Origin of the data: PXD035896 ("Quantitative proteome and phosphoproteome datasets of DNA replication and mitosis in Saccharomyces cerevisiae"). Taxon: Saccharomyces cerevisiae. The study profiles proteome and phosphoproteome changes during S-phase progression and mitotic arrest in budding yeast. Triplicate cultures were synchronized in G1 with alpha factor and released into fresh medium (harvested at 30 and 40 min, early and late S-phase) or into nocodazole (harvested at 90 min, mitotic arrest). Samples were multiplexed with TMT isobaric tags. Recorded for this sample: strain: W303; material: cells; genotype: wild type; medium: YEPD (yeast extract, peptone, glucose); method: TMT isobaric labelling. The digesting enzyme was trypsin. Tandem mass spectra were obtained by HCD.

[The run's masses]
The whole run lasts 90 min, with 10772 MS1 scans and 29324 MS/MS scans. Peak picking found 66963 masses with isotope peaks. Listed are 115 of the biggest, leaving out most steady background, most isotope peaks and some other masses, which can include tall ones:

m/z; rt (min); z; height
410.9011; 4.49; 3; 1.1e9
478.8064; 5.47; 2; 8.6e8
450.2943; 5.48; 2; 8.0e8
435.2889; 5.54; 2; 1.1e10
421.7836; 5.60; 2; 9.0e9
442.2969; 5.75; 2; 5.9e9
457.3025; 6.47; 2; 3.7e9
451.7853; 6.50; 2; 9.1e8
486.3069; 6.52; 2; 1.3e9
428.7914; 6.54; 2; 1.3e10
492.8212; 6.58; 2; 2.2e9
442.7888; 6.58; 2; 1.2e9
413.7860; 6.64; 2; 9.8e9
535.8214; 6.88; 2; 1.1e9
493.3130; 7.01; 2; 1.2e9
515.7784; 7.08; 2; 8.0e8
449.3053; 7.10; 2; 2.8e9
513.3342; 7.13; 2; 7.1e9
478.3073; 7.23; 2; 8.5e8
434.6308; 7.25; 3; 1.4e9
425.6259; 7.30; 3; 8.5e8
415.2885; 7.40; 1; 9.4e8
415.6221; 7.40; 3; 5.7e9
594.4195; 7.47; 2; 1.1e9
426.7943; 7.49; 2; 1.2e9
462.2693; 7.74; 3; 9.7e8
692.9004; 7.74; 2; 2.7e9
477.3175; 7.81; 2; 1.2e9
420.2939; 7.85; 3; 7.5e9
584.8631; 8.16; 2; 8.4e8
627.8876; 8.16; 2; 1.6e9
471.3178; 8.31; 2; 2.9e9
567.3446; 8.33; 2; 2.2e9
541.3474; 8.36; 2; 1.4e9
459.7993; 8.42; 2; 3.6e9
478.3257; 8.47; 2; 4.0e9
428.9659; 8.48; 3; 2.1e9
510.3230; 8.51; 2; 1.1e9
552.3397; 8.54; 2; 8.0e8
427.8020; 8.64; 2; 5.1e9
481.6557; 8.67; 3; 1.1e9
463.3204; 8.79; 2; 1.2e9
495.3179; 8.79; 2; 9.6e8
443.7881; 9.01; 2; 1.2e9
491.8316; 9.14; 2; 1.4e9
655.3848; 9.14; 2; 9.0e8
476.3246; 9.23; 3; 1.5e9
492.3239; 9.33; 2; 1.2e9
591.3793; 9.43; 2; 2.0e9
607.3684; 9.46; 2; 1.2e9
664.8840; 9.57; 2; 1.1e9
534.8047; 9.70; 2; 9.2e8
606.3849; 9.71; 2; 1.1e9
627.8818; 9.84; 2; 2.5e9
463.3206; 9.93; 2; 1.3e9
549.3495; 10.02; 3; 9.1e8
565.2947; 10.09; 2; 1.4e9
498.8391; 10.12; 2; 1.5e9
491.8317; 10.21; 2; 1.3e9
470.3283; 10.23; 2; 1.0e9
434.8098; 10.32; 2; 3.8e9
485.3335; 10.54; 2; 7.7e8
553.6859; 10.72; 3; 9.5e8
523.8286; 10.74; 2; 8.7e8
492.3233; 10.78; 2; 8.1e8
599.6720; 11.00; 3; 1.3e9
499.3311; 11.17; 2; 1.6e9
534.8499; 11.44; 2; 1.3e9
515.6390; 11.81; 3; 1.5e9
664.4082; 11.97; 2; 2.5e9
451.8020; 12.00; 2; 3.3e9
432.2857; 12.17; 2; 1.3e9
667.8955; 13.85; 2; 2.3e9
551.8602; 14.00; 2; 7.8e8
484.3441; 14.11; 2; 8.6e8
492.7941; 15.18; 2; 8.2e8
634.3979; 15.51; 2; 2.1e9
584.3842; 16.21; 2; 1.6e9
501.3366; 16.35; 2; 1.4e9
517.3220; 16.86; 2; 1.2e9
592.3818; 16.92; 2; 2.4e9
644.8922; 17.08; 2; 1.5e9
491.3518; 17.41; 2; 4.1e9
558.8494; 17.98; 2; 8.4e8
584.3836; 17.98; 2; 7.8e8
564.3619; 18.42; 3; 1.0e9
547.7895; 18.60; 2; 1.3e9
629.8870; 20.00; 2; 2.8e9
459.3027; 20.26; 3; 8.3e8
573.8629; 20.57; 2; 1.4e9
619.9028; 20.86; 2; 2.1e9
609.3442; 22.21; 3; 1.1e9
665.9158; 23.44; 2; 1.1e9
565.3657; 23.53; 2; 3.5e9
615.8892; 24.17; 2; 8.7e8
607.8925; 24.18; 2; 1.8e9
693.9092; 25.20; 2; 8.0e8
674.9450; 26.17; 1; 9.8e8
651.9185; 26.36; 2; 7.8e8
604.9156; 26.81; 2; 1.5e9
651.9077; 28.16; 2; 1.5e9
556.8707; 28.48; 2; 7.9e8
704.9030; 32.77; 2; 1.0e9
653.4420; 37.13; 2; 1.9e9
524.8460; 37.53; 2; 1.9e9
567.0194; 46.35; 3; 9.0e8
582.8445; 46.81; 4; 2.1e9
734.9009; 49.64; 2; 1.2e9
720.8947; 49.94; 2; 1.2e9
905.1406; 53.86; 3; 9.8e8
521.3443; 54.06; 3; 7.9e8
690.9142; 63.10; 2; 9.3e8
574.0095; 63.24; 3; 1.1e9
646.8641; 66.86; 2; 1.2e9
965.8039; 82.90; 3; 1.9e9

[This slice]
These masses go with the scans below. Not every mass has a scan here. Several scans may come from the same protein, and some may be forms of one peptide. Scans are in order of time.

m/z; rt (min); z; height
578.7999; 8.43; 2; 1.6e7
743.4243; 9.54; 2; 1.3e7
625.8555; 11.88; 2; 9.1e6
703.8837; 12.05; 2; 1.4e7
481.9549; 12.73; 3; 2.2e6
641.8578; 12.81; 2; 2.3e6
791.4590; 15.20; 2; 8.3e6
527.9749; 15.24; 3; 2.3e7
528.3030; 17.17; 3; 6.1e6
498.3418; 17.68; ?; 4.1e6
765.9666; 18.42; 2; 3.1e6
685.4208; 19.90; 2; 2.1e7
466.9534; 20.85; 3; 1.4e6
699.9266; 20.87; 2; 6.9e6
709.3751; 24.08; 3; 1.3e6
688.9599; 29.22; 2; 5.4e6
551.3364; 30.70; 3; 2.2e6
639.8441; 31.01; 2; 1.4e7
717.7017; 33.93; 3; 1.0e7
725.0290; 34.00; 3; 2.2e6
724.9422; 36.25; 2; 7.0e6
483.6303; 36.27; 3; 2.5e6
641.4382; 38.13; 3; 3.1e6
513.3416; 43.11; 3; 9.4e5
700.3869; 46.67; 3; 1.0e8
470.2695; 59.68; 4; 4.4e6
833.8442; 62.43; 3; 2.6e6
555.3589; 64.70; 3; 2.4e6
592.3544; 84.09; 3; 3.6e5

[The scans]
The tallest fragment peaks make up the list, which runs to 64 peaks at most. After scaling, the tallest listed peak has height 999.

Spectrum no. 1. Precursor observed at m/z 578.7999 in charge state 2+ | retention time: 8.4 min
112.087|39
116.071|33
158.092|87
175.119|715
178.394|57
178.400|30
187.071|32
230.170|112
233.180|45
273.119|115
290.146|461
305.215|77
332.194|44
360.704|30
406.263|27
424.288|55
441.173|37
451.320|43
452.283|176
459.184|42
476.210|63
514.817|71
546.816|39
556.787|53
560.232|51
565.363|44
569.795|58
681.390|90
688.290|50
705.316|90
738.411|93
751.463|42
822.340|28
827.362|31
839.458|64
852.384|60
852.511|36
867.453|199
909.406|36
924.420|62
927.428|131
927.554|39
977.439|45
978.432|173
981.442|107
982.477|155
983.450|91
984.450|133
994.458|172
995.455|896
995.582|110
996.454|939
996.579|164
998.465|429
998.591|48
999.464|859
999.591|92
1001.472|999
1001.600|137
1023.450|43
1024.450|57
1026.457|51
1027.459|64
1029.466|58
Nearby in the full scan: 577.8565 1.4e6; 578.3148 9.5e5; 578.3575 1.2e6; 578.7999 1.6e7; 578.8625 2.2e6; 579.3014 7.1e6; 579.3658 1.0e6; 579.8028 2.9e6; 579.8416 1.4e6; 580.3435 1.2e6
Peak labels:
- y1, 175.119
- y2, 290.146
- y4, 476.210
- y6, 705.316
- b1, 452.283
- b3, 681.390
- b4, 738.411
- b5, 867.453
- b6, 982.477
- y1-NH3, 158.092
- y2-NH3, 273.119
- y4-NH3, 459.184
- y5-NH3, 560.232
- y6-NH3, 688.290
- a1, 424.288
- a5, 839.458
- precursor-H2O++, 569.795
- R-NH3 immonium, 112.087
- tag ion, 305.215
Likeliest peptide: (+304.21)-FQTGEDR (98%)
Protein: Elongation factor 3A (YEF3, P16521) (or a close relative)

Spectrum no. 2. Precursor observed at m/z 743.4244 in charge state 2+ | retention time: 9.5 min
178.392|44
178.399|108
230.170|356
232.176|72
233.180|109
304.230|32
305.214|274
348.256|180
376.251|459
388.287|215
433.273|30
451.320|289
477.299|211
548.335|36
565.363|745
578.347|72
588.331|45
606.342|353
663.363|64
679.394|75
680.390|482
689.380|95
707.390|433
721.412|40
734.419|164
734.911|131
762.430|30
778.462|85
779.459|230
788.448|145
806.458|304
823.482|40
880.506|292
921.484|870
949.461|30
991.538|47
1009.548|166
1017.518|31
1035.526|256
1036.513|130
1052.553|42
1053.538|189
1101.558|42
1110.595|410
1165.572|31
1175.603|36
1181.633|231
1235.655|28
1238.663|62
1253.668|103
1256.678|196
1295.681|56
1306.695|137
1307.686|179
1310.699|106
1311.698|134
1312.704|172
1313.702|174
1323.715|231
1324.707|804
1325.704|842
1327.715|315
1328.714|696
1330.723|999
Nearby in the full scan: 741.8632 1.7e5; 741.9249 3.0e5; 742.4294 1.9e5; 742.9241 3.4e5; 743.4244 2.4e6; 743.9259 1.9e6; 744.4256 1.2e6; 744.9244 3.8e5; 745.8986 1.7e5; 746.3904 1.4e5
Peak labels:
- y1, 451.320
- y2, 565.363
- y3, 680.390
- y4, 779.459
- y5, 880.506
- y6, 1009.548
- y7, 1110.595
- b1, 376.251
- b2, 477.299
- b3, 606.342
- b4, 707.390
- b5, 806.458
- b6, 921.484
- b7, 1035.526
- y2-NH3, 548.335
- y3-NH3, 663.363
- y4-NH3, 762.430
- y6-H2O, 991.538
- b3-H2O, 588.331
- b4-H2O, 689.380
- b5-H2O, 788.448
- b7-H2O, 1017.518
- a1, 348.256
- a3, 578.347
- a4, 679.394
- a5, 778.462
- precursor-H2O++, 734.419
- precursor-NH3++, 734.911
- tag ion, 305.214
Likeliest peptide: (+304.21)-ATETVDNK(+304.21) (99%)
Protein: Elongation factor 3A (YEF3, P16521) (or a close relative)

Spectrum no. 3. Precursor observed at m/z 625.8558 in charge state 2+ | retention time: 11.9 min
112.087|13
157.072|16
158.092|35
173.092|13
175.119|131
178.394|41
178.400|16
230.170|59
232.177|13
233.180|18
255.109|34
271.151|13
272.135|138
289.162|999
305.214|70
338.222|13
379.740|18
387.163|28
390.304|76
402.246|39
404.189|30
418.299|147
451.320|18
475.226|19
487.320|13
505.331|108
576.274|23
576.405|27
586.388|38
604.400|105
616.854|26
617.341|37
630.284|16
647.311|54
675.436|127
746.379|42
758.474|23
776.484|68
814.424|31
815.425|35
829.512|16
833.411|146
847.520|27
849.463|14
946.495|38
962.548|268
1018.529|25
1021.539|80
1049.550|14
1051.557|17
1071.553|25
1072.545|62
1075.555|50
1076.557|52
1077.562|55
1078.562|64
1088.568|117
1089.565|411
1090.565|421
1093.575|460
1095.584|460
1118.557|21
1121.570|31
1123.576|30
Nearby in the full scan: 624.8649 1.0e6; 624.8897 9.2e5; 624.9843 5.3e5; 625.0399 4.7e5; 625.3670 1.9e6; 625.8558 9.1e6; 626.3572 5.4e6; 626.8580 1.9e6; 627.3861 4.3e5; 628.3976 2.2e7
Peak labels:
- y1, 175.119
- y2, 289.162
- y3, 404.189
- y4, 475.226
- y5, 576.274
- y6, 647.311
- y7, 746.379
- y8, 833.411
- b1, 418.299
- b2, 505.331
- b3, 604.400
- b4, 675.436
- b5, 776.484
- b6, 847.520
- b7, 962.548
- y1-NH3, 158.092
- y2-H2O, 271.151
- y2-NH3, 272.135
- y3-NH3, 387.163
- y6-NH3, 630.284
- b2-H2O, 487.320
- b3-H2O, 586.388
- b5-H2O, 758.474
- b6-H2O, 829.512
- a1, 390.304
- a3, 576.405
- precursor-H2O++, 616.854
- precursor-NH3++, 617.341
- internal AT, 173.092
- R-NH3 immonium, 112.087
- tag ion, 305.214
Likeliest peptide: (+304.21)-LSVATADNR (99%)
Protein: Elongation factor 3A (YEF3, P16521)

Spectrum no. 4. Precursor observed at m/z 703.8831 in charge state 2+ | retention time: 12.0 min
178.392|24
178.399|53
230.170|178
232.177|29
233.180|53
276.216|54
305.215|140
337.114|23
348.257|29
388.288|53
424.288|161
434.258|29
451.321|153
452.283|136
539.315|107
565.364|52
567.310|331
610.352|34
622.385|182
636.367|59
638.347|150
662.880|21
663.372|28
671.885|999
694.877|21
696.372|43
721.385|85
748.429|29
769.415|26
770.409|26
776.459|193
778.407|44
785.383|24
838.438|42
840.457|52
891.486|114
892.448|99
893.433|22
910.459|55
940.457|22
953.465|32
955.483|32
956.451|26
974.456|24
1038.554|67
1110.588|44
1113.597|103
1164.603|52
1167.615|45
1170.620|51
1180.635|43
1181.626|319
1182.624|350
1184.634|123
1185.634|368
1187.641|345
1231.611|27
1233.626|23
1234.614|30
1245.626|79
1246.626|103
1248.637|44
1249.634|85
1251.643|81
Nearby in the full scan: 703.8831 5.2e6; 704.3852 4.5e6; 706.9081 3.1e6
Peak labels:
- y1, 451.321
- y2, 565.364
- y3, 622.385
- y4, 769.415
- y5, 840.457
- y6, 955.483
- b1, 452.283
- b2, 567.310
- b3, 638.347
- b4, 785.383
- b6, 956.451
- y5-CH4SO, 776.459
- y6-CH4SO, 891.486
- b4-CH4SO, 721.385
- b5-CH4SO, 778.407
- b6-CH4SO, 892.448
- a1, 424.288
- a2, 539.315
- a3, 610.352
- precursor-CH4SO++, 671.885
- precursor-H2O++, 694.877
- tag ion, 305.215
Likeliest peptide: (+304.21)-FDAM(+15.99)GNK(+304.21) (99%)
Protein: Elongation factor 3A (YEF3, P16521) (or a close relative)

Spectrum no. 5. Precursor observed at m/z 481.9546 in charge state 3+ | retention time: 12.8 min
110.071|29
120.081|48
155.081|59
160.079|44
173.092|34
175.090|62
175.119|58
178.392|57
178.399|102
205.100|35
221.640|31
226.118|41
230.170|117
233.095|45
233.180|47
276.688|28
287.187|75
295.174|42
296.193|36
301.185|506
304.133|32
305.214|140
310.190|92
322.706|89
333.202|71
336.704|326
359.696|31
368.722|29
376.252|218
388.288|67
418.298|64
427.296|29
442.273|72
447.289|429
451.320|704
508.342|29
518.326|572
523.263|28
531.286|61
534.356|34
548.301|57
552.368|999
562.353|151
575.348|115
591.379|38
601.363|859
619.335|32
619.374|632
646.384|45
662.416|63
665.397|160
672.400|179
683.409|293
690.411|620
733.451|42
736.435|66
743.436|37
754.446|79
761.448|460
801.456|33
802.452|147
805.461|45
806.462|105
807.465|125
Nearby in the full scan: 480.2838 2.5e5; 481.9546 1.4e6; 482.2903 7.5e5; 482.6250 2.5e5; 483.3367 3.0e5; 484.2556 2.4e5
Peak labels:
- y1, 451.320
- y2, 552.368
- y2++, 276.688
- y3, 683.409
- y4, 754.446
- b1, 376.252
- b2, 447.289
- b3, 518.326
- b4, 619.374
- b5, 690.411
- b6, 761.448
- y2-H2O, 534.356
- y3-H2O, 665.397
- y3-H2O++, 333.202
- y4-H2O, 736.435
- y4-H2O++, 368.722
- y5-H2O, 807.465
- b4-H2O, 601.363
- b5-H2O, 672.400
- b6-H2O, 743.436
- a4, 591.379
- a5, 662.416
- a6, 733.451
- internal AT-H2O, 155.081
- internal AT, 173.092
- internal MT-CO, 205.100
- internal MT, 233.095
- internal AMT, 304.133
- tag ion, 305.214
Likeliest peptide: (+304.21)-AAATAAMTK(+304.21) (99%)
Protein: Elongation factor 3A (YEF3, P16521)

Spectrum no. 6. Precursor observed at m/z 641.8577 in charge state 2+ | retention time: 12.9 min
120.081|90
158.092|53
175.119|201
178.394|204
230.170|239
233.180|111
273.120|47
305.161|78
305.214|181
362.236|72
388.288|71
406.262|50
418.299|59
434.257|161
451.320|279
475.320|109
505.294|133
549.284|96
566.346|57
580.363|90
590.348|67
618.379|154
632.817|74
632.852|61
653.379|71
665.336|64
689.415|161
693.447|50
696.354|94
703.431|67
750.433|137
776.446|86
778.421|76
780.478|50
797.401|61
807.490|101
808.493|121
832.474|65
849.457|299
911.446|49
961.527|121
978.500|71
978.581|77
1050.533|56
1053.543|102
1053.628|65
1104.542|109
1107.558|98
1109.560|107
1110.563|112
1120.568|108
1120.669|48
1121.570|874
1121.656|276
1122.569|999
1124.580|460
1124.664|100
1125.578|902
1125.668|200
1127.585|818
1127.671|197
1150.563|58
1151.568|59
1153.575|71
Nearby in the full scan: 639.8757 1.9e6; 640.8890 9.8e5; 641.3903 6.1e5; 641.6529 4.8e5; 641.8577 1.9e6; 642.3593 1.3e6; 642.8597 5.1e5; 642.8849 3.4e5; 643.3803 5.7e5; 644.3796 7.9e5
Peak labels:
- y1, 175.119
- y6, 665.336
- y7, 778.421
- y8, 849.457
- b1, 434.257
- b2, 505.294
- b3, 618.379
- b4, 689.415
- b5, 776.446
- b7, 961.527
- y1-NH3, 158.092
- y2-NH3, 305.161
- a1, 406.262
- precursor-H2O++, 632.852
- F immonium, 120.081
- tag ion, 305.214
Likeliest peptide: (+304.21)-EALASGQFR (99%)
Protein: Elongation factor 3A (YEF3, P16521) (or a close relative)

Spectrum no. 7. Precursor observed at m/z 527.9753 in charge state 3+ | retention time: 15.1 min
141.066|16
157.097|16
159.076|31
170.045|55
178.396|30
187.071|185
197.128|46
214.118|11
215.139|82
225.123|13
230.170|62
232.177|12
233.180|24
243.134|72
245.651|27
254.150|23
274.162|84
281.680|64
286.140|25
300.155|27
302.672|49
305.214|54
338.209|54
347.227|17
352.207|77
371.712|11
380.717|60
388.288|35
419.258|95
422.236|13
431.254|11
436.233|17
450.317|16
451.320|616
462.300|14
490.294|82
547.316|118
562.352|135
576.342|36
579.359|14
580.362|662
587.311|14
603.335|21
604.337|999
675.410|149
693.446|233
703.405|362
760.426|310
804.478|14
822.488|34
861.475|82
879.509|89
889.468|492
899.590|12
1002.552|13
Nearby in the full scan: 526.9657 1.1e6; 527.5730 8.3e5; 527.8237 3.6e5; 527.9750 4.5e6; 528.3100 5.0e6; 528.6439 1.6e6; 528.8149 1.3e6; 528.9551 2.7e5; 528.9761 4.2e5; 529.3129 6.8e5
Peak labels:
- y1, 451.320
- y2, 580.362
- y3, 693.446
- y3++, 347.227
- y4, 822.488
- y5, 879.509
- b1, 419.258
- b2, 490.294
- b3, 547.316
- b4, 604.337
- b5, 703.405
- b6, 760.426
- b7, 889.468
- b8, 1002.552
- y2-H2O, 562.352
- y2-H2O++, 281.680
- y4-H2O, 804.478
- y5-H2O++, 431.254
- b4-NH3, 587.311
- a2, 462.300
- a4, 576.342
- a5, 675.410
- a7, 861.475
- internal GV, 157.097
- internal GE-CO, 159.076
- internal GE, 187.071
- internal GGV, 214.118
- internal EL-CO, 215.139
- internal EL-H2O, 225.123
- internal EL, 243.134
- internal VGE, 286.140
- internal GEL, 300.155
- tag ion, 305.214
Likeliest peptide: (+304.21)-NAGGVGELEK(+304.21) (99%)
Protein: V-type proton ATPase subunit G (VMA10, P48836)

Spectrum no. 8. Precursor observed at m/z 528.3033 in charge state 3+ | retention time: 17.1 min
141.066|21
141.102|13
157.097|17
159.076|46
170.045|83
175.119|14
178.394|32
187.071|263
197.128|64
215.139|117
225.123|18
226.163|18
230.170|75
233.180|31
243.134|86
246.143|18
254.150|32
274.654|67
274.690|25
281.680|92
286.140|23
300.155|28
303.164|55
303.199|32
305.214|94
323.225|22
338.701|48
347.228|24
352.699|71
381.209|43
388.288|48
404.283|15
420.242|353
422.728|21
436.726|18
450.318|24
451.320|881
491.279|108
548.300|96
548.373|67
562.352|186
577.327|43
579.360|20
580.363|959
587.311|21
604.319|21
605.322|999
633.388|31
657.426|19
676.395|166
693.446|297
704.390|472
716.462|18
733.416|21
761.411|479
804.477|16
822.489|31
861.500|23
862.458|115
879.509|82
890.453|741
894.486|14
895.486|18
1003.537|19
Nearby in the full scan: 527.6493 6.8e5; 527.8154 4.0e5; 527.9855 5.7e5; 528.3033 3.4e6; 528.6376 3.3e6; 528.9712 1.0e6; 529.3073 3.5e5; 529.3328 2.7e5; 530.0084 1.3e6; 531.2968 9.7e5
Compared with scan 7, the neutral mass is about 0.98 Da heavier. The peaks in common include scan 7's y1, y2, y3, y3++, y4 and y5. Moved by the same mass: that scan's b1 to 420.242, b2 to 491.279, b3 to 548.300, b4 to 605.322, b5 to 704.390.
Peak labels:
- y1, 451.320
- y1++, 226.163
- y2, 580.363
- y3, 693.446
- y3++, 347.228
- y4, 822.489
- y5, 879.509
- b1, 420.242
- b2, 491.279
- b3, 548.300
- b4, 605.322
- b5, 704.390
- b6, 761.411
- b7, 890.453
- b8, 1003.537
- y2-H2O, 562.352
- y2-H2O++, 281.680
- y4-H2O, 804.477
- y5-H2O, 861.500
- b4-H2O, 587.311
- a4, 577.327
- a5, 676.395
- a6, 733.416
- a7, 862.458
- internal GV, 157.097
- internal GE-CO, 159.076
- internal GE, 187.071
- internal EL-CO, 215.139
- internal EL-H2O, 225.123
- internal EL, 243.134
- internal VGE, 286.140
- internal GEL, 300.155
- tag ion, 305.214
Likeliest peptide: (+304.21)-N(+0.98)AGGVGELEK(+304.21) (99%)
Protein: V-type proton ATPase subunit G (VMA10, P48836)

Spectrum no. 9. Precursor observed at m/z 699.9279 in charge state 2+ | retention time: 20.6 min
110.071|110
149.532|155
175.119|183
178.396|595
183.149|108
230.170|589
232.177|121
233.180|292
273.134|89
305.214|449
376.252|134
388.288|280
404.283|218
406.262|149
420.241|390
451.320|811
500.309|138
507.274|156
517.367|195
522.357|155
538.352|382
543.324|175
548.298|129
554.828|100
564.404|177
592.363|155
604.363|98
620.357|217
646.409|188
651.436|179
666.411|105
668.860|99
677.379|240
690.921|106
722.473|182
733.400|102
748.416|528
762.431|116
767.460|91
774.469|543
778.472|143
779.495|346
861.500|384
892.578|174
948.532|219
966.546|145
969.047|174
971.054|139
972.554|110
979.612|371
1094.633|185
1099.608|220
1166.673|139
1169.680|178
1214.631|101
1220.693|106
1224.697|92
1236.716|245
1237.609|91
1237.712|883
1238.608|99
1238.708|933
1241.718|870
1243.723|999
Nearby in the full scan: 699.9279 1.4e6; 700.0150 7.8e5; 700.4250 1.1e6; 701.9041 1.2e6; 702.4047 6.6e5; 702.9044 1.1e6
Peak labels:
- y1, 451.320
- y2, 538.352
- y3, 651.436
- y4, 722.473
- y5, 779.495
- y6, 892.578
- y7, 979.612
- b1, 420.241
- b2, 507.274
- b3, 620.357
- b4, 677.379
- b5, 748.416
- b6, 861.500
- b7, 948.532
- a3, 592.363
- precursor-H2O++, 690.921
- tag ion, 305.214
Likeliest peptide: (+304.21)-DSLGALSK(+304.21) (99%)
Protein: Elongation factor 3A (YEF3, P16521) (or a close relative)

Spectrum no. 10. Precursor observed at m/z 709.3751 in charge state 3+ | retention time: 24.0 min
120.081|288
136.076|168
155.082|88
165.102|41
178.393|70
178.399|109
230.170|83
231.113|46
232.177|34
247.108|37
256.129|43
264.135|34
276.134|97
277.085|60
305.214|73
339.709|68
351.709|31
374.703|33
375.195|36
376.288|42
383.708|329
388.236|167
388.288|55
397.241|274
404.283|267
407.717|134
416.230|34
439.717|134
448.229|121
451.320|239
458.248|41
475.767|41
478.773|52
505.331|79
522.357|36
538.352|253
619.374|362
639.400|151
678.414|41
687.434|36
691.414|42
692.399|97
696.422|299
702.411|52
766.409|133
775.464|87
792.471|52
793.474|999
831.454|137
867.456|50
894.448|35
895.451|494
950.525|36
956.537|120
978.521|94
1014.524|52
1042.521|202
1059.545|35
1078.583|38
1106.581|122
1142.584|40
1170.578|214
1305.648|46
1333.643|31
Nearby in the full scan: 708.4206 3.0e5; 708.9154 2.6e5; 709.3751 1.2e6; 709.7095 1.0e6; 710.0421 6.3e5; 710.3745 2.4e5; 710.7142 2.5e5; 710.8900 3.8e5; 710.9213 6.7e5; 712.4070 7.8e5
Peak labels:
- y1, 451.320
- y2, 538.352
- y3, 639.400
- y4, 696.422
- y5, 793.474
- y5++, 397.241
- y6, 956.537
- y6++, 478.773
- b1, 404.283
- b2, 505.331
- b3, 619.374
- b4, 766.409
- b5, 895.451
- b6, 1042.521
- b7, 1170.578
- b8, 1333.643
- y4-H2O, 678.414
- y4-H2O++, 339.709
- y5-H2O, 775.464
- y5-H2O++, 388.236
- b4-CH4SO, 702.411
- b5-CH4SO, 831.454
- b6-CH4SO, 978.521
- b7-CH4SO, 1106.581
- a1, 376.288
- a5, 867.456
- a6, 1014.524
- a7, 1142.584
- a8, 1305.648
- internal PG, 155.082
- internal PGT, 256.129
- internal FQ, 276.134
- internal M(+15.99)E, 277.085
- F immonium, 120.081
- Y immonium, 136.076
- tag ion, 305.214
Likeliest peptide: (+304.21)-VTNM(+15.99)EFQYPGTSK(+304.21) (99%)
Protein: Elongation factor 3A (YEF3, P16521)

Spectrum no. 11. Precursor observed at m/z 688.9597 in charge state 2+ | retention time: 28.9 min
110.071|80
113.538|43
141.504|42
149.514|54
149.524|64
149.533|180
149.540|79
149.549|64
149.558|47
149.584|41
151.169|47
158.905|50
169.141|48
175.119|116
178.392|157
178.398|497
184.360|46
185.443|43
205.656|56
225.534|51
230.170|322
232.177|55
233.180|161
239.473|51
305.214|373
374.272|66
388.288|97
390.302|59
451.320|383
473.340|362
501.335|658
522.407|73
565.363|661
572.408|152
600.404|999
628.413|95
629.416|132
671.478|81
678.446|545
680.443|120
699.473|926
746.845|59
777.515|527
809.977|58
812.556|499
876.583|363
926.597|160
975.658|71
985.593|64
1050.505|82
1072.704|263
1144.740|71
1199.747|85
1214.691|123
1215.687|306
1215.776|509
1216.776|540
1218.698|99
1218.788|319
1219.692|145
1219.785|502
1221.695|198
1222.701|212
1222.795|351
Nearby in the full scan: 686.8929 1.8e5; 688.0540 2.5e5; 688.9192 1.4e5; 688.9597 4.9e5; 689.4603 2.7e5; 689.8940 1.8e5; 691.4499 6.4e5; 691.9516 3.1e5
Peak labels:
- y1, 451.320
- y2, 565.363
- y3, 678.446
- y4, 777.515
- y5, 876.583
- y6, 975.658
- b2, 501.335
- b3, 600.404
- b4, 699.473
- b5, 812.556
- b6, 926.597
- a1, 374.272
- a2, 473.340
- a3, 572.408
- a4, 671.478
- precursor-NH3++, 680.443
- tag ion, 305.214
Likeliest peptide: (+304.21)-PVVVINK(+304.21) (99%)
Protein: Elongation factor 2 (EFT1, P32324)

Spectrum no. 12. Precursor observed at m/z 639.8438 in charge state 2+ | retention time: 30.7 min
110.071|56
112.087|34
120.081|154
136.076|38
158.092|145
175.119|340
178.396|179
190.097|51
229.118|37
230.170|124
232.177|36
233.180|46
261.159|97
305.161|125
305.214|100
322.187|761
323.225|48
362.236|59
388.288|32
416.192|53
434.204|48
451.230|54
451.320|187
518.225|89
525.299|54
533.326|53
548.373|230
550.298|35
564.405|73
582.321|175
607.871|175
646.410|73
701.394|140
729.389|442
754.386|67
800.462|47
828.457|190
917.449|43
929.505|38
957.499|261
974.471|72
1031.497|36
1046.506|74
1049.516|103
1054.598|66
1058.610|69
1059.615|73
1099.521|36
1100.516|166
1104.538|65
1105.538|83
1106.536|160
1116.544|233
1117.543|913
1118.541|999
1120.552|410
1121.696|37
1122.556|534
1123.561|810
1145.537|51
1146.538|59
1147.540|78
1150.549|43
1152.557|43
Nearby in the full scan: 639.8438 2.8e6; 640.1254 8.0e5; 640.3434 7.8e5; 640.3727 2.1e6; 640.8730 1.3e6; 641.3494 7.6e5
Peak labels:
- y1, 175.119
- y2, 322.187
- y3, 451.230
- y4, 550.298
- y6, 754.386
- y7, 917.449
- b1, 362.236
- b2, 525.299
- b3, 582.321
- b4, 729.389
- b5, 828.457
- b6, 957.499
- y1-NH3, 158.092
- y2-NH3, 305.161
- y3-NH3, 434.204
- a4, 701.394
- a5, 800.462
- a6, 929.505
- R-NH3 immonium, 112.087
- F immonium, 120.081
- Y immonium, 136.076
- tag ion, 305.214
Likeliest peptide: (+304.21)-GYGFVEFR (99%)
Protein: Nucleolar protein 4 (NOP4, P37838)

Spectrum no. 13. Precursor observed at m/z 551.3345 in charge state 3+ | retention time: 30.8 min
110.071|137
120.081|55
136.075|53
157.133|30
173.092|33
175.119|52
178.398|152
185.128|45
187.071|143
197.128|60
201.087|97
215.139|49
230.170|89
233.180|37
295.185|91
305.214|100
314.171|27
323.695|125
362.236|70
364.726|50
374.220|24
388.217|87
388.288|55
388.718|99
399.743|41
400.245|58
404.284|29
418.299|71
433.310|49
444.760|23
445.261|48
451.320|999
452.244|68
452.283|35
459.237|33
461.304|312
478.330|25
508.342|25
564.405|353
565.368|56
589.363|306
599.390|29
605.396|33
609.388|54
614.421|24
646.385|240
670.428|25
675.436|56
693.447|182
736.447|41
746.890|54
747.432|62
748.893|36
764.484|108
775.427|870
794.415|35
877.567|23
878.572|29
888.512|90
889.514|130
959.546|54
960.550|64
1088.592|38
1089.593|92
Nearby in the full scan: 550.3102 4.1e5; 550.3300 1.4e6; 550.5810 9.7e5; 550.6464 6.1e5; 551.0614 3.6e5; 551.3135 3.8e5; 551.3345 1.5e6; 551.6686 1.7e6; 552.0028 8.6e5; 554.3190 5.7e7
Peak labels:
- y1, 451.320
- y2, 564.405
- y3, 693.447
- y4, 764.484
- y5, 877.567
- b1, 362.236
- b2, 461.304
- b3, 589.363
- b4, 646.385
- b5, 775.427
- b6, 888.512
- b7, 959.546
- b8, 1088.592
- y3-H2O, 675.436
- a2, 433.310
- a5, 747.432
- internal LA-CO, 157.133
- internal AE-CO, 173.092
- internal LA, 185.128
- internal GE, 187.071
- internal AE, 201.087
- internal ELA, 314.171
- tag ion, 305.214
- b7 isotope, 960.550
Likeliest peptide: (+304.21)-GVQGELAEIK(+304.21) (99%)
Protein: V-type proton ATPase subunit G (VMA10, P48836)

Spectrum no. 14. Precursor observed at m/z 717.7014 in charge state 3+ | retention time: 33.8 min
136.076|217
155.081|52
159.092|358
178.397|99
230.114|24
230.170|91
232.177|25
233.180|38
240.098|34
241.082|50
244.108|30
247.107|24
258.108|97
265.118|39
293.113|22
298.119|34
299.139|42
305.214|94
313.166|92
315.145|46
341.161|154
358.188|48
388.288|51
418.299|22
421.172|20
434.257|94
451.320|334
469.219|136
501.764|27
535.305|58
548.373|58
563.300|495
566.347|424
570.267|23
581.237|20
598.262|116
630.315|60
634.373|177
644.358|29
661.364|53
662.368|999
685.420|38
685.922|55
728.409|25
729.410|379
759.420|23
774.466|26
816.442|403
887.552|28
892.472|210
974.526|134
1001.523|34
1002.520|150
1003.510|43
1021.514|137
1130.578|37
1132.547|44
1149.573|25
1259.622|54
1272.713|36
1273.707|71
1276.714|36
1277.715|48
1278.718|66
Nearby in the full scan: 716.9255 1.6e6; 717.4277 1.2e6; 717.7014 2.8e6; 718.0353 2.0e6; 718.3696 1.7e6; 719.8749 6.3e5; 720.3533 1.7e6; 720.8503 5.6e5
Peak labels:
- y1, 451.320
- y2, 566.347
- y3, 729.410
- y4, 892.472
- y5, 1021.514
- y6, 1149.573
- b1, 434.257
- b2, 563.300
- b3, 662.368
- b4, 759.420
- b5, 816.442
- b6, 1002.520
- b7, 1130.578
- b8, 1259.622
- y5-H2O, 1003.510
- y6-NH3, 1132.547
- b3-H2O, 644.358
- a2, 535.305
- a3, 634.373
- a6, 974.526
- internal PG, 155.081
- internal QE-CO, 230.114
- internal QE-H2O, 240.098
- internal GW, 244.108
- internal QE, 258.108
- internal EY-CO, 265.118
- internal EY, 293.113
- internal WQ, 315.145
- internal PGW, 341.161
- internal QEY, 421.172
- internal PGWQ, 469.219
- internal PGWQE, 598.262
- Y immonium, 136.076
- W immonium, 159.092
- tag ion, 305.214
Likeliest peptide: (+304.21)-EEVPGWQEYYDK(+304.21) (99%)
Protein: Elongation factor 2 (EFT1, P32324)

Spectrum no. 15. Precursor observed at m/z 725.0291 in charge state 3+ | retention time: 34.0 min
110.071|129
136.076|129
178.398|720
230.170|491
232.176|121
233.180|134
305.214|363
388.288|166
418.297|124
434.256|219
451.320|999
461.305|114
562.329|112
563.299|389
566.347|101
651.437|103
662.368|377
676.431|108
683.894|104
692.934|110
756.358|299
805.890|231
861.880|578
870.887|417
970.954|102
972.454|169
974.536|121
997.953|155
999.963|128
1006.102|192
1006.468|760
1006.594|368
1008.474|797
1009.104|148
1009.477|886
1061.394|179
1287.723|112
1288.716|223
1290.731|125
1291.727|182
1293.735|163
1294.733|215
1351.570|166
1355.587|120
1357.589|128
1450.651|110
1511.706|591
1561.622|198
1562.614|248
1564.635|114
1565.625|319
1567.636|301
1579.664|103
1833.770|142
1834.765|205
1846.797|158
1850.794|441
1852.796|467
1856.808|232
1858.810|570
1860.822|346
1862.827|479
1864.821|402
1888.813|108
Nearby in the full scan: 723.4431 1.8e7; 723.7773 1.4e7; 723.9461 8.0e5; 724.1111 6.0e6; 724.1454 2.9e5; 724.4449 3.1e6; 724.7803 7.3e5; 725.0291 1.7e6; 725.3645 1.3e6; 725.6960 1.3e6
Peak labels:
- y1, 451.320
- y2, 566.347
- y9, 1511.706
- y9++, 756.358
- y10++, 805.890
- b1, 434.256
- b2, 563.299
- b3, 662.368
- Y immonium, 136.076
- tag ion, 305.214
Likeliest peptide: (+304.21)-EEVPGWQEYYDK(+304.21), carrying a sodium ion in place of a proton (+21.982 Da) at an undetermined site (40%) or another sequence or form (60%)
Protein: Elongation factor 2 (EFT1, P32324), if the peptide is right

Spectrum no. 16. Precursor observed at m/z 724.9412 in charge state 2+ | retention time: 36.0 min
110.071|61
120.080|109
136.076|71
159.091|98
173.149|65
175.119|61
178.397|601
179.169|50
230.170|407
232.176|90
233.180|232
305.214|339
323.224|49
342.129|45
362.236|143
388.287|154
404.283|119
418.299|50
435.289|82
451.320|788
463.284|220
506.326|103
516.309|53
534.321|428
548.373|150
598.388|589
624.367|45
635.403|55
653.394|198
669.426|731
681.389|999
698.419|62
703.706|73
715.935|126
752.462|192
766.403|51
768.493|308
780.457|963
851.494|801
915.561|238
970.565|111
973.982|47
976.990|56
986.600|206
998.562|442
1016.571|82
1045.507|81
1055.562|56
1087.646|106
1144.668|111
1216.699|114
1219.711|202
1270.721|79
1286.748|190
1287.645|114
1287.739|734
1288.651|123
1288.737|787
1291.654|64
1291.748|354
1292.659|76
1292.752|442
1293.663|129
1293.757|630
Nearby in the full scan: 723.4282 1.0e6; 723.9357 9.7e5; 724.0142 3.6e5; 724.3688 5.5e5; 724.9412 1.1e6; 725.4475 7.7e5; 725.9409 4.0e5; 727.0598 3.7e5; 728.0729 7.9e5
Peak labels:
- y1, 451.320
- y2, 598.388
- y3, 669.426
- y4, 768.493
- y5, 915.561
- y6, 986.600
- y7, 1087.646
- b1, 362.236
- b2, 463.284
- b3, 534.321
- b4, 681.389
- b5, 780.457
- b6, 851.494
- b7, 998.562
- b3-H2O, 516.309
- a2, 435.289
- a3, 506.326
- a4, 653.394
- a5, 752.462
- a7, 970.565
- precursor-H2O++, 715.935
- F immonium, 120.080
- tag ion, 305.214
Likeliest peptide: (+304.21)-GTAFVAFK(+304.21) (99%)
Protein: Nucleolar protein 4 (NOP4, P37838)

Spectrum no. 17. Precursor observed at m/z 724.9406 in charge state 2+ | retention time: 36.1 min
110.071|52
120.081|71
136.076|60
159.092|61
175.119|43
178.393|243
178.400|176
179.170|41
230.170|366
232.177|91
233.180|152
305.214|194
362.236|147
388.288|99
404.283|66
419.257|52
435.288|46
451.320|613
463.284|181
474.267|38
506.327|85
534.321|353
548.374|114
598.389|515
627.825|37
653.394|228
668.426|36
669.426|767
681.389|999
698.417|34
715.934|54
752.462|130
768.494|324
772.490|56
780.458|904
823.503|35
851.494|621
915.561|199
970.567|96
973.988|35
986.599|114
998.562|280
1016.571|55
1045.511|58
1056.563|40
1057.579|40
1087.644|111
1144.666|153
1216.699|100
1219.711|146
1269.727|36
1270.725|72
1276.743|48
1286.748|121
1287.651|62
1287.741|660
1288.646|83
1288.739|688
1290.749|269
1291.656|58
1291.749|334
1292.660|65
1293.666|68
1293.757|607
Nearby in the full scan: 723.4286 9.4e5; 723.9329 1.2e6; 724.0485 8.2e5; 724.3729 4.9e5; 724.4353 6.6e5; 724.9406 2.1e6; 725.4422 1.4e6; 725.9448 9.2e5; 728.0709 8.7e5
Same precursor as scan 16 and at about the same time. Recurring here: that scan's b7, y1, y2, y3, y4, y5, y6 and y7.
Peak labels:
- y1, 451.320
- y2, 598.389
- y3, 669.426
- y4, 768.494
- y5, 915.561
- y6, 986.599
- y7, 1087.644
- b1, 362.236
- b2, 463.284
- b3, 534.321
- b4, 681.389
- b5, 780.458
- b6, 851.494
- b7, 998.562
- a2, 435.288
- a3, 506.327
- a4, 653.394
- a5, 752.462
- a6, 823.503
- a7, 970.567
- precursor-H2O++, 715.934
- F immonium, 120.081
- tag ion, 305.214
Likeliest peptide: (+304.21)-GTAFVAFK(+304.21) (99%)
Protein: Nucleolar protein 4 (NOP4, P37838)

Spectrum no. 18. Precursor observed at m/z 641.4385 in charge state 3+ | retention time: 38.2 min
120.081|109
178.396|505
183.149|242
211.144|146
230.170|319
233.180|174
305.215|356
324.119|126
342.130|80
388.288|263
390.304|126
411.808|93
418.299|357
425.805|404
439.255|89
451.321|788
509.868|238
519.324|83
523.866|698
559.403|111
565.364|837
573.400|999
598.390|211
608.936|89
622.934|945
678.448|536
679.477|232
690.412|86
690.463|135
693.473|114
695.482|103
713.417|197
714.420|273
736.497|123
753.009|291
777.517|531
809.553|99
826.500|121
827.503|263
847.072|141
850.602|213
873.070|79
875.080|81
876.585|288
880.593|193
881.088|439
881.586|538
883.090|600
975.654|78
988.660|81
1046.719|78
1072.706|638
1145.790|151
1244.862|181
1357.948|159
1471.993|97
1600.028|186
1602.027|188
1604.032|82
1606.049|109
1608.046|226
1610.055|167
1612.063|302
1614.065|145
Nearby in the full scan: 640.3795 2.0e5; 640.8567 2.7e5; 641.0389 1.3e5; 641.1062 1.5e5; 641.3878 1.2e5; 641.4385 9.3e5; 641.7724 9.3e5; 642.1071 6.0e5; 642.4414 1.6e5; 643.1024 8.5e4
Compared with scan 11, the neutral mass is about 545.39 Da heavier. Shared peaks include scan 11's y1, y2, y3, y4, y5 and y6. Shifted by that mass: scan 11's b2 to 1046.719 (b4 here), b3 to 1145.790 (b5 here), b4 to 1244.862 (b6 here), b5 to 1357.948 (b7 here), b6 to 1471.993 (b8 here).
Peak labels:
- y1, 451.321
- y2, 565.364
- y3, 678.448
- y4, 777.517
- y5, 876.585
- y6, 975.654
- y7, 1072.706
- y8++, 753.009
- b1, 418.299
- b2, 850.602
- b2++, 425.805
- b4, 1046.719
- b4++, 523.866
- b5, 1145.790
- b5++, 573.400
- b6, 1244.862
- b6++, 622.934
- b7, 1357.948
- b7++, 679.477
- b8, 1471.993
- b8++, 736.497
- a1, 390.304
- tag ion, 305.215
Likeliest peptide: (+304.21)-IK(+304.21)PVVVINK(+304.21) (99%)
Protein: Elongation factor 2 (EFT1, P32324)

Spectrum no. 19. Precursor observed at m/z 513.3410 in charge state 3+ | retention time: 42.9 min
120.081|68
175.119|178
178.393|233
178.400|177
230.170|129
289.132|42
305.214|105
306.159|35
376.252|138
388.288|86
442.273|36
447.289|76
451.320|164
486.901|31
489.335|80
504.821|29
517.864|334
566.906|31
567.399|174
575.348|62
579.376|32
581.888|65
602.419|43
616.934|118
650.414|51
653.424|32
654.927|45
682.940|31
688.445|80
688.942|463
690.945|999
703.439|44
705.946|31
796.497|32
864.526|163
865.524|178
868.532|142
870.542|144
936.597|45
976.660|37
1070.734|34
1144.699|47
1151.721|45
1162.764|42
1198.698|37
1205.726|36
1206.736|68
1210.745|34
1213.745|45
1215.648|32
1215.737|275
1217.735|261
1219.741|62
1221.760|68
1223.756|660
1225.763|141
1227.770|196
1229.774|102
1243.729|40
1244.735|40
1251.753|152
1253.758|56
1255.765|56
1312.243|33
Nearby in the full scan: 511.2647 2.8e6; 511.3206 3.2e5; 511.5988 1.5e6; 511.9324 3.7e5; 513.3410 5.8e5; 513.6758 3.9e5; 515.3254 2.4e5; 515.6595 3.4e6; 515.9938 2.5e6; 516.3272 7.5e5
Peak labels:
- y1, 175.119
- y2, 306.159
- y5, 936.597
- y7, 1162.764
- y7++, 581.888
- b1, 376.252
- b2, 489.335
- b3, 602.419
- b4++, 517.864
- b5++, 567.399
- b6++, 616.934
- y2-NH3, 289.132
- tag ion, 305.214
Likeliest peptide: (+304.21)-ALLK(+304.21)VVMR (99%)
Protein: Elongation factor 2 (EFT1, P32324)

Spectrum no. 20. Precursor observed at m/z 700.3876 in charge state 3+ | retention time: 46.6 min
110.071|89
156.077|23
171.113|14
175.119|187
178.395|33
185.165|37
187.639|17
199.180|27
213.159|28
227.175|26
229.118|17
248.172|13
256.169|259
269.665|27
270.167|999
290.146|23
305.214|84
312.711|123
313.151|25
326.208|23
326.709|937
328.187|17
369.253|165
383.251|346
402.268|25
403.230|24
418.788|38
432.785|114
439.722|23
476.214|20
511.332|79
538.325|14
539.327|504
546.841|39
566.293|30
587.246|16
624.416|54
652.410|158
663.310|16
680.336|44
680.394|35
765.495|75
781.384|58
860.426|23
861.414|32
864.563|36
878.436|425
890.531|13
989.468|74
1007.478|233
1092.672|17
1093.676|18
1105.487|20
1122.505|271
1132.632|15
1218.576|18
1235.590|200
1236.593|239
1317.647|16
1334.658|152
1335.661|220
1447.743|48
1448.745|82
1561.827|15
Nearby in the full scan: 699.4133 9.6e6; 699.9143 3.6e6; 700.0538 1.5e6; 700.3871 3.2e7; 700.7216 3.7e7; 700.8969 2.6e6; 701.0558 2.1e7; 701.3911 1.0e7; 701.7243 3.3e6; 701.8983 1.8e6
Peak labels:
- y1, 175.119
- y2, 290.146
- y3, 403.230
- y4, 566.293
- y5, 680.336
- y6, 781.384
- y7, 878.436
- y7++, 439.722
- y8, 1007.478
- y9, 1122.505
- y10, 1235.590
- y11, 1334.658
- y12, 1447.743
- b1, 402.268
- b2, 539.327
- b2++, 270.167
- b3, 652.410
- b3++, 326.709
- b4, 765.495
- b4++, 383.251
- b5, 864.563
- b5++, 432.785
- b7, 1092.672
- b7++, 546.841
- y5-NH3, 663.310
- y7-H2O, 860.426
- y7-NH3, 861.414
- y8-H2O, 989.468
- y9-NH3, 1105.487
- a2, 511.332
- a3, 624.416
- internal IV-CO, 185.165
- internal LI-CO, 199.180
- internal IV, 213.159
- internal LI, 227.175
- internal LD, 229.118
- internal PTN, 313.151
- internal VLD, 328.187
- internal PTNY, 476.214
- H immonium, 110.071
- tag ion, 305.214
- b7 isotope, 1093.676
- y10 isotope, 1236.593
- y11 isotope, 1335.661
- y12 isotope, 1448.745
Likeliest peptide: (+304.21)-PHLIVLDEPTNYLDR (85%) or (+304.21)-PHLLVLDEPTNYLDR (15%)
Protein: Elongation factor 3A (YEF3, P16521) (or a close relative)

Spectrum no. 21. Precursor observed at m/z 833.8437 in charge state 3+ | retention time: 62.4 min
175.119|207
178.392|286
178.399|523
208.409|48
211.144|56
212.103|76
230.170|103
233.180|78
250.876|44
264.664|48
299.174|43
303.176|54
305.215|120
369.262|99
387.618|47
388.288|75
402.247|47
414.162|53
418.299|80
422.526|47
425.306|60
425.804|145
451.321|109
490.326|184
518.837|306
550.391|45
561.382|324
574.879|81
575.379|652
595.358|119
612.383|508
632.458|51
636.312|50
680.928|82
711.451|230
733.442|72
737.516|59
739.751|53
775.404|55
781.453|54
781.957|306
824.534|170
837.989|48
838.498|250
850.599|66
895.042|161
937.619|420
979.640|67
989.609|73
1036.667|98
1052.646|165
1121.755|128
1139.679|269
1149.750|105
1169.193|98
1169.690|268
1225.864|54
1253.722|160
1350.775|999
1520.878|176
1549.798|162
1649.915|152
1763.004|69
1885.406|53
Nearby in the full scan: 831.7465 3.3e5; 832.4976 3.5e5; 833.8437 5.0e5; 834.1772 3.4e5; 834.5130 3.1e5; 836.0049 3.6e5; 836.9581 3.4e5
Peak labels:
- y1, 175.119
- y2, 303.176
- y3, 402.247
- y5, 612.383
- y6, 711.451
- y7, 824.534
- y8, 937.619
- y9, 1052.646
- y10, 1139.679
- y11, 1253.722
- y12, 1350.775
- y14, 1520.878
- y15, 1649.915
- y16, 1763.004
- b1, 737.516
- b1++, 369.262
- b2, 850.599
- b2++, 425.804
- b3, 979.640
- b3++, 490.326
- b4, 1036.667
- b4++, 518.837
- b5, 1149.750
- b5++, 575.379
- b7++, 680.928
- b9++, 781.957
- b10++, 838.498
- b11++, 895.042
- y5-NH3, 595.358
- a5, 1121.755
- internal LP, 211.144
- internal PN, 212.103
- internal PNSD, 414.162
- tag ion, 305.215
Likeliest peptide: (+304.21)-K(+304.21)LEGLPNSDLIVPLVQR (99%)
Protein: Ribonuclease H (RNH1, Q04740)

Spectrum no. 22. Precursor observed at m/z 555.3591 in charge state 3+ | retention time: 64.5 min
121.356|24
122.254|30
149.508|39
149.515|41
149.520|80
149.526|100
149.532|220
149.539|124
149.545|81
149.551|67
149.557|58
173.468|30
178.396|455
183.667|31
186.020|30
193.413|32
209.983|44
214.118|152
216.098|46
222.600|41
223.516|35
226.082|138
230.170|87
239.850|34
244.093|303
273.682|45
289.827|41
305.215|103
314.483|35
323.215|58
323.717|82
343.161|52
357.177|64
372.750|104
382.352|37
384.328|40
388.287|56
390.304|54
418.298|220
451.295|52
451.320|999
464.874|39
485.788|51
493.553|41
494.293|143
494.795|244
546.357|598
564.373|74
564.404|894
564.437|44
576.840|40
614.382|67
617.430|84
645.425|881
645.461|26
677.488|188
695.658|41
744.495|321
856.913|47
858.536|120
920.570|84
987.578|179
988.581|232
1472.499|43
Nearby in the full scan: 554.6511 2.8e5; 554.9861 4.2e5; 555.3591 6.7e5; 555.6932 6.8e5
Peak labels:
- y1, 451.320
- y2, 564.404
- y3, 677.488
- y5, 920.570
- b1, 418.298
- b2, 546.357
- b3, 645.425
- b4, 744.495
- b5, 858.536
- b6, 987.578
- a1, 390.304
- a3, 617.430
- internal VN, 214.118
- internal NE-CO, 216.098
- internal NE-H2O, 226.082
- internal NE, 244.093
- internal VNE, 343.161
- internal NEL, 357.177
- tag ion, 305.215
Likeliest peptide: (+304.21)-LQVVNELLK(+304.21) (99%)
Protein: Elongation factor 3A (YEF3, P16521)

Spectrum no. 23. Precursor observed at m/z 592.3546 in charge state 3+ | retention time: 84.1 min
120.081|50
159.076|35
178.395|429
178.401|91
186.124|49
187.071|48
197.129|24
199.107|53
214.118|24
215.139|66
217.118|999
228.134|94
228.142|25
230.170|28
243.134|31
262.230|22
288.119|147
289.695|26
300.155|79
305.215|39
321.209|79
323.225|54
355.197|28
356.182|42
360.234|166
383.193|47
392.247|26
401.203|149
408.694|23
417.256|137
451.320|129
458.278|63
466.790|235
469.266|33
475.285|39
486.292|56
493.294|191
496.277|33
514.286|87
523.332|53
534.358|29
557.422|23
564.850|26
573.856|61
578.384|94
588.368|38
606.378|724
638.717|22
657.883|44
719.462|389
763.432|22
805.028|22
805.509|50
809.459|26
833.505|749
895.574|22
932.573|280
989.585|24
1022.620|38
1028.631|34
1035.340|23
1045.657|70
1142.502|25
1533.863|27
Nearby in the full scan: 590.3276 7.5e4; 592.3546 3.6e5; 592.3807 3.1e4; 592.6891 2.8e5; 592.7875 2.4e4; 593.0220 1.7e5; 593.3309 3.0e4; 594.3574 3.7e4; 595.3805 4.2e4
Peak labels:
- y2, 217.118
- b1, 392.247
- b2, 493.294
- b3, 606.378
- b4, 719.462
- b5, 833.505
- b6, 932.573
- b7, 1045.657
- y2-H2O, 199.107
- b2-H2O, 475.285
- b3-H2O, 588.368
- b7-NH3, 1028.631
- a3, 578.384
- a5, 805.509
- internal TG, 159.076
- internal NV-CO, 186.124
- internal GE, 187.071
- internal TL-H2O, 197.129
- internal NV, 214.118
- internal TL, 215.139
- internal IN, 228.134
- internal EL, 243.134
- internal TGE, 288.119
- internal GEL, 300.155
- internal LTGE, 401.203
- tag ion, 305.215
Likeliest peptide: (+304.21)-STLINVLTGELLPT (99%)
Protein: Elongation factor 3A (YEF3, P16521) (or a close relative)

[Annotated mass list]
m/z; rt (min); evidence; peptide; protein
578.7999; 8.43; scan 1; (+304.21)-FQTGEDR; YEF3 (or a close relative)
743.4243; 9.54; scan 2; (+304.21)-ATETVDNK(+304.21); YEF3 (or a close relative)
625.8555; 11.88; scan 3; (+304.21)-LSVATADNR; YEF3
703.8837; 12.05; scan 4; (+304.21)-FDAM(+15.99)GNK(+304.21); YEF3 (or a close relative)
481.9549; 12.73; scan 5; (+304.21)-AAATAAMTK(+304.21); YEF3
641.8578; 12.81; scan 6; (+304.21)-EALASGQFR; YEF3 (or a close relative)
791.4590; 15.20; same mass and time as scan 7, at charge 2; (+304.21)-NAGGVGELEK(+304.21); VMA10
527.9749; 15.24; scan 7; (+304.21)-NAGGVGELEK(+304.21); VMA10
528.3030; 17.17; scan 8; (+304.21)-N(+0.98)AGGVGELEK(+304.21); VMA10
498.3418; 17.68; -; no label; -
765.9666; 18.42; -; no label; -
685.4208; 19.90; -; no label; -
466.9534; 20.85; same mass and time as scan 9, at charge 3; (+304.21)-DSLGALSK(+304.21); YEF3 (or a close relative)
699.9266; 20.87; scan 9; (+304.21)-DSLGALSK(+304.21); YEF3 (or a close relative)
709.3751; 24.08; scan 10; (+304.21)-VTNM(+15.99)EFQYPGTSK(+304.21); YEF3
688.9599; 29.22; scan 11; (+304.21)-PVVVINK(+304.21); EFT1
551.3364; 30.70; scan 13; (+304.21)-GVQGELAEIK(+304.21); VMA10
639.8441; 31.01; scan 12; (+304.21)-GYGFVEFR; NOP4
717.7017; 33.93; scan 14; (+304.21)-EEVPGWQEYYDK(+304.21); EFT1
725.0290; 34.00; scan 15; (+304.21)-EEVPGWQEYYDK(+304.21), carrying a sodium ion in place of a proton (+21.982 Da) at an undetermined site (only a guess); EFT1, if the peptide is right
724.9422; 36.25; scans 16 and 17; (+304.21)-GTAFVAFK(+304.21); NOP4
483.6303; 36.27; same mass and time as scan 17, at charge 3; (+304.21)-GTAFVAFK(+304.21); NOP4
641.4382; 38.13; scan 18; (+304.21)-IK(+304.21)PVVVINK(+304.21); EFT1
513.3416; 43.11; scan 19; (+304.21)-ALLK(+304.21)VVMR; EFT1
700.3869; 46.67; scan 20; (+304.21)-PHLIVLDEPTNYLDR; YEF3 (or a close relative)
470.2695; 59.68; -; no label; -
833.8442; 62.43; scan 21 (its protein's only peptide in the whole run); (+304.21)-K(+304.21)LEGLPNSDLIVPLVQR; RNH1 (rests on one peptide)
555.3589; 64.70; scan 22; (+304.21)-LQVVNELLK(+304.21); YEF3
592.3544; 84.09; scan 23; (+304.21)-STLINVLTGELLPT; YEF3 (or a close relative)

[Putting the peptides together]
- Scans 1, 2, 3, 4, 5, 6, 9, 10, 20, 22 and 23: 11 peptides of Elongation factor 3A (YEF3, P16521). These scans cover residues 18-26, 188-204, 342-350, 669-681, 708-721, 760-766, 860-868, 915-937 and 998-1004 of its 1044 residues. 7 of the peptides could also come from a close relative.
- Scans 7, 8 and 13: 2 peptides of V-type proton ATPase subunit G (VMA10, P48836). These scans cover residues 61-70 and 75-84 of its 114 residues.
- Scans 11, 14, 18 and 19: 4 peptides of Elongation factor 2 (EFT1, P32324). These scans cover residues 151-159, 318-325 and 830-841 of its 842 residues. Scan 15 may belong here too.
- Scans 12, 16 and 17: 2 peptides of Nucleolar protein 4 (NOP4, P37838). These scans cover residues 332-339 and 554-561 of its 685 residues.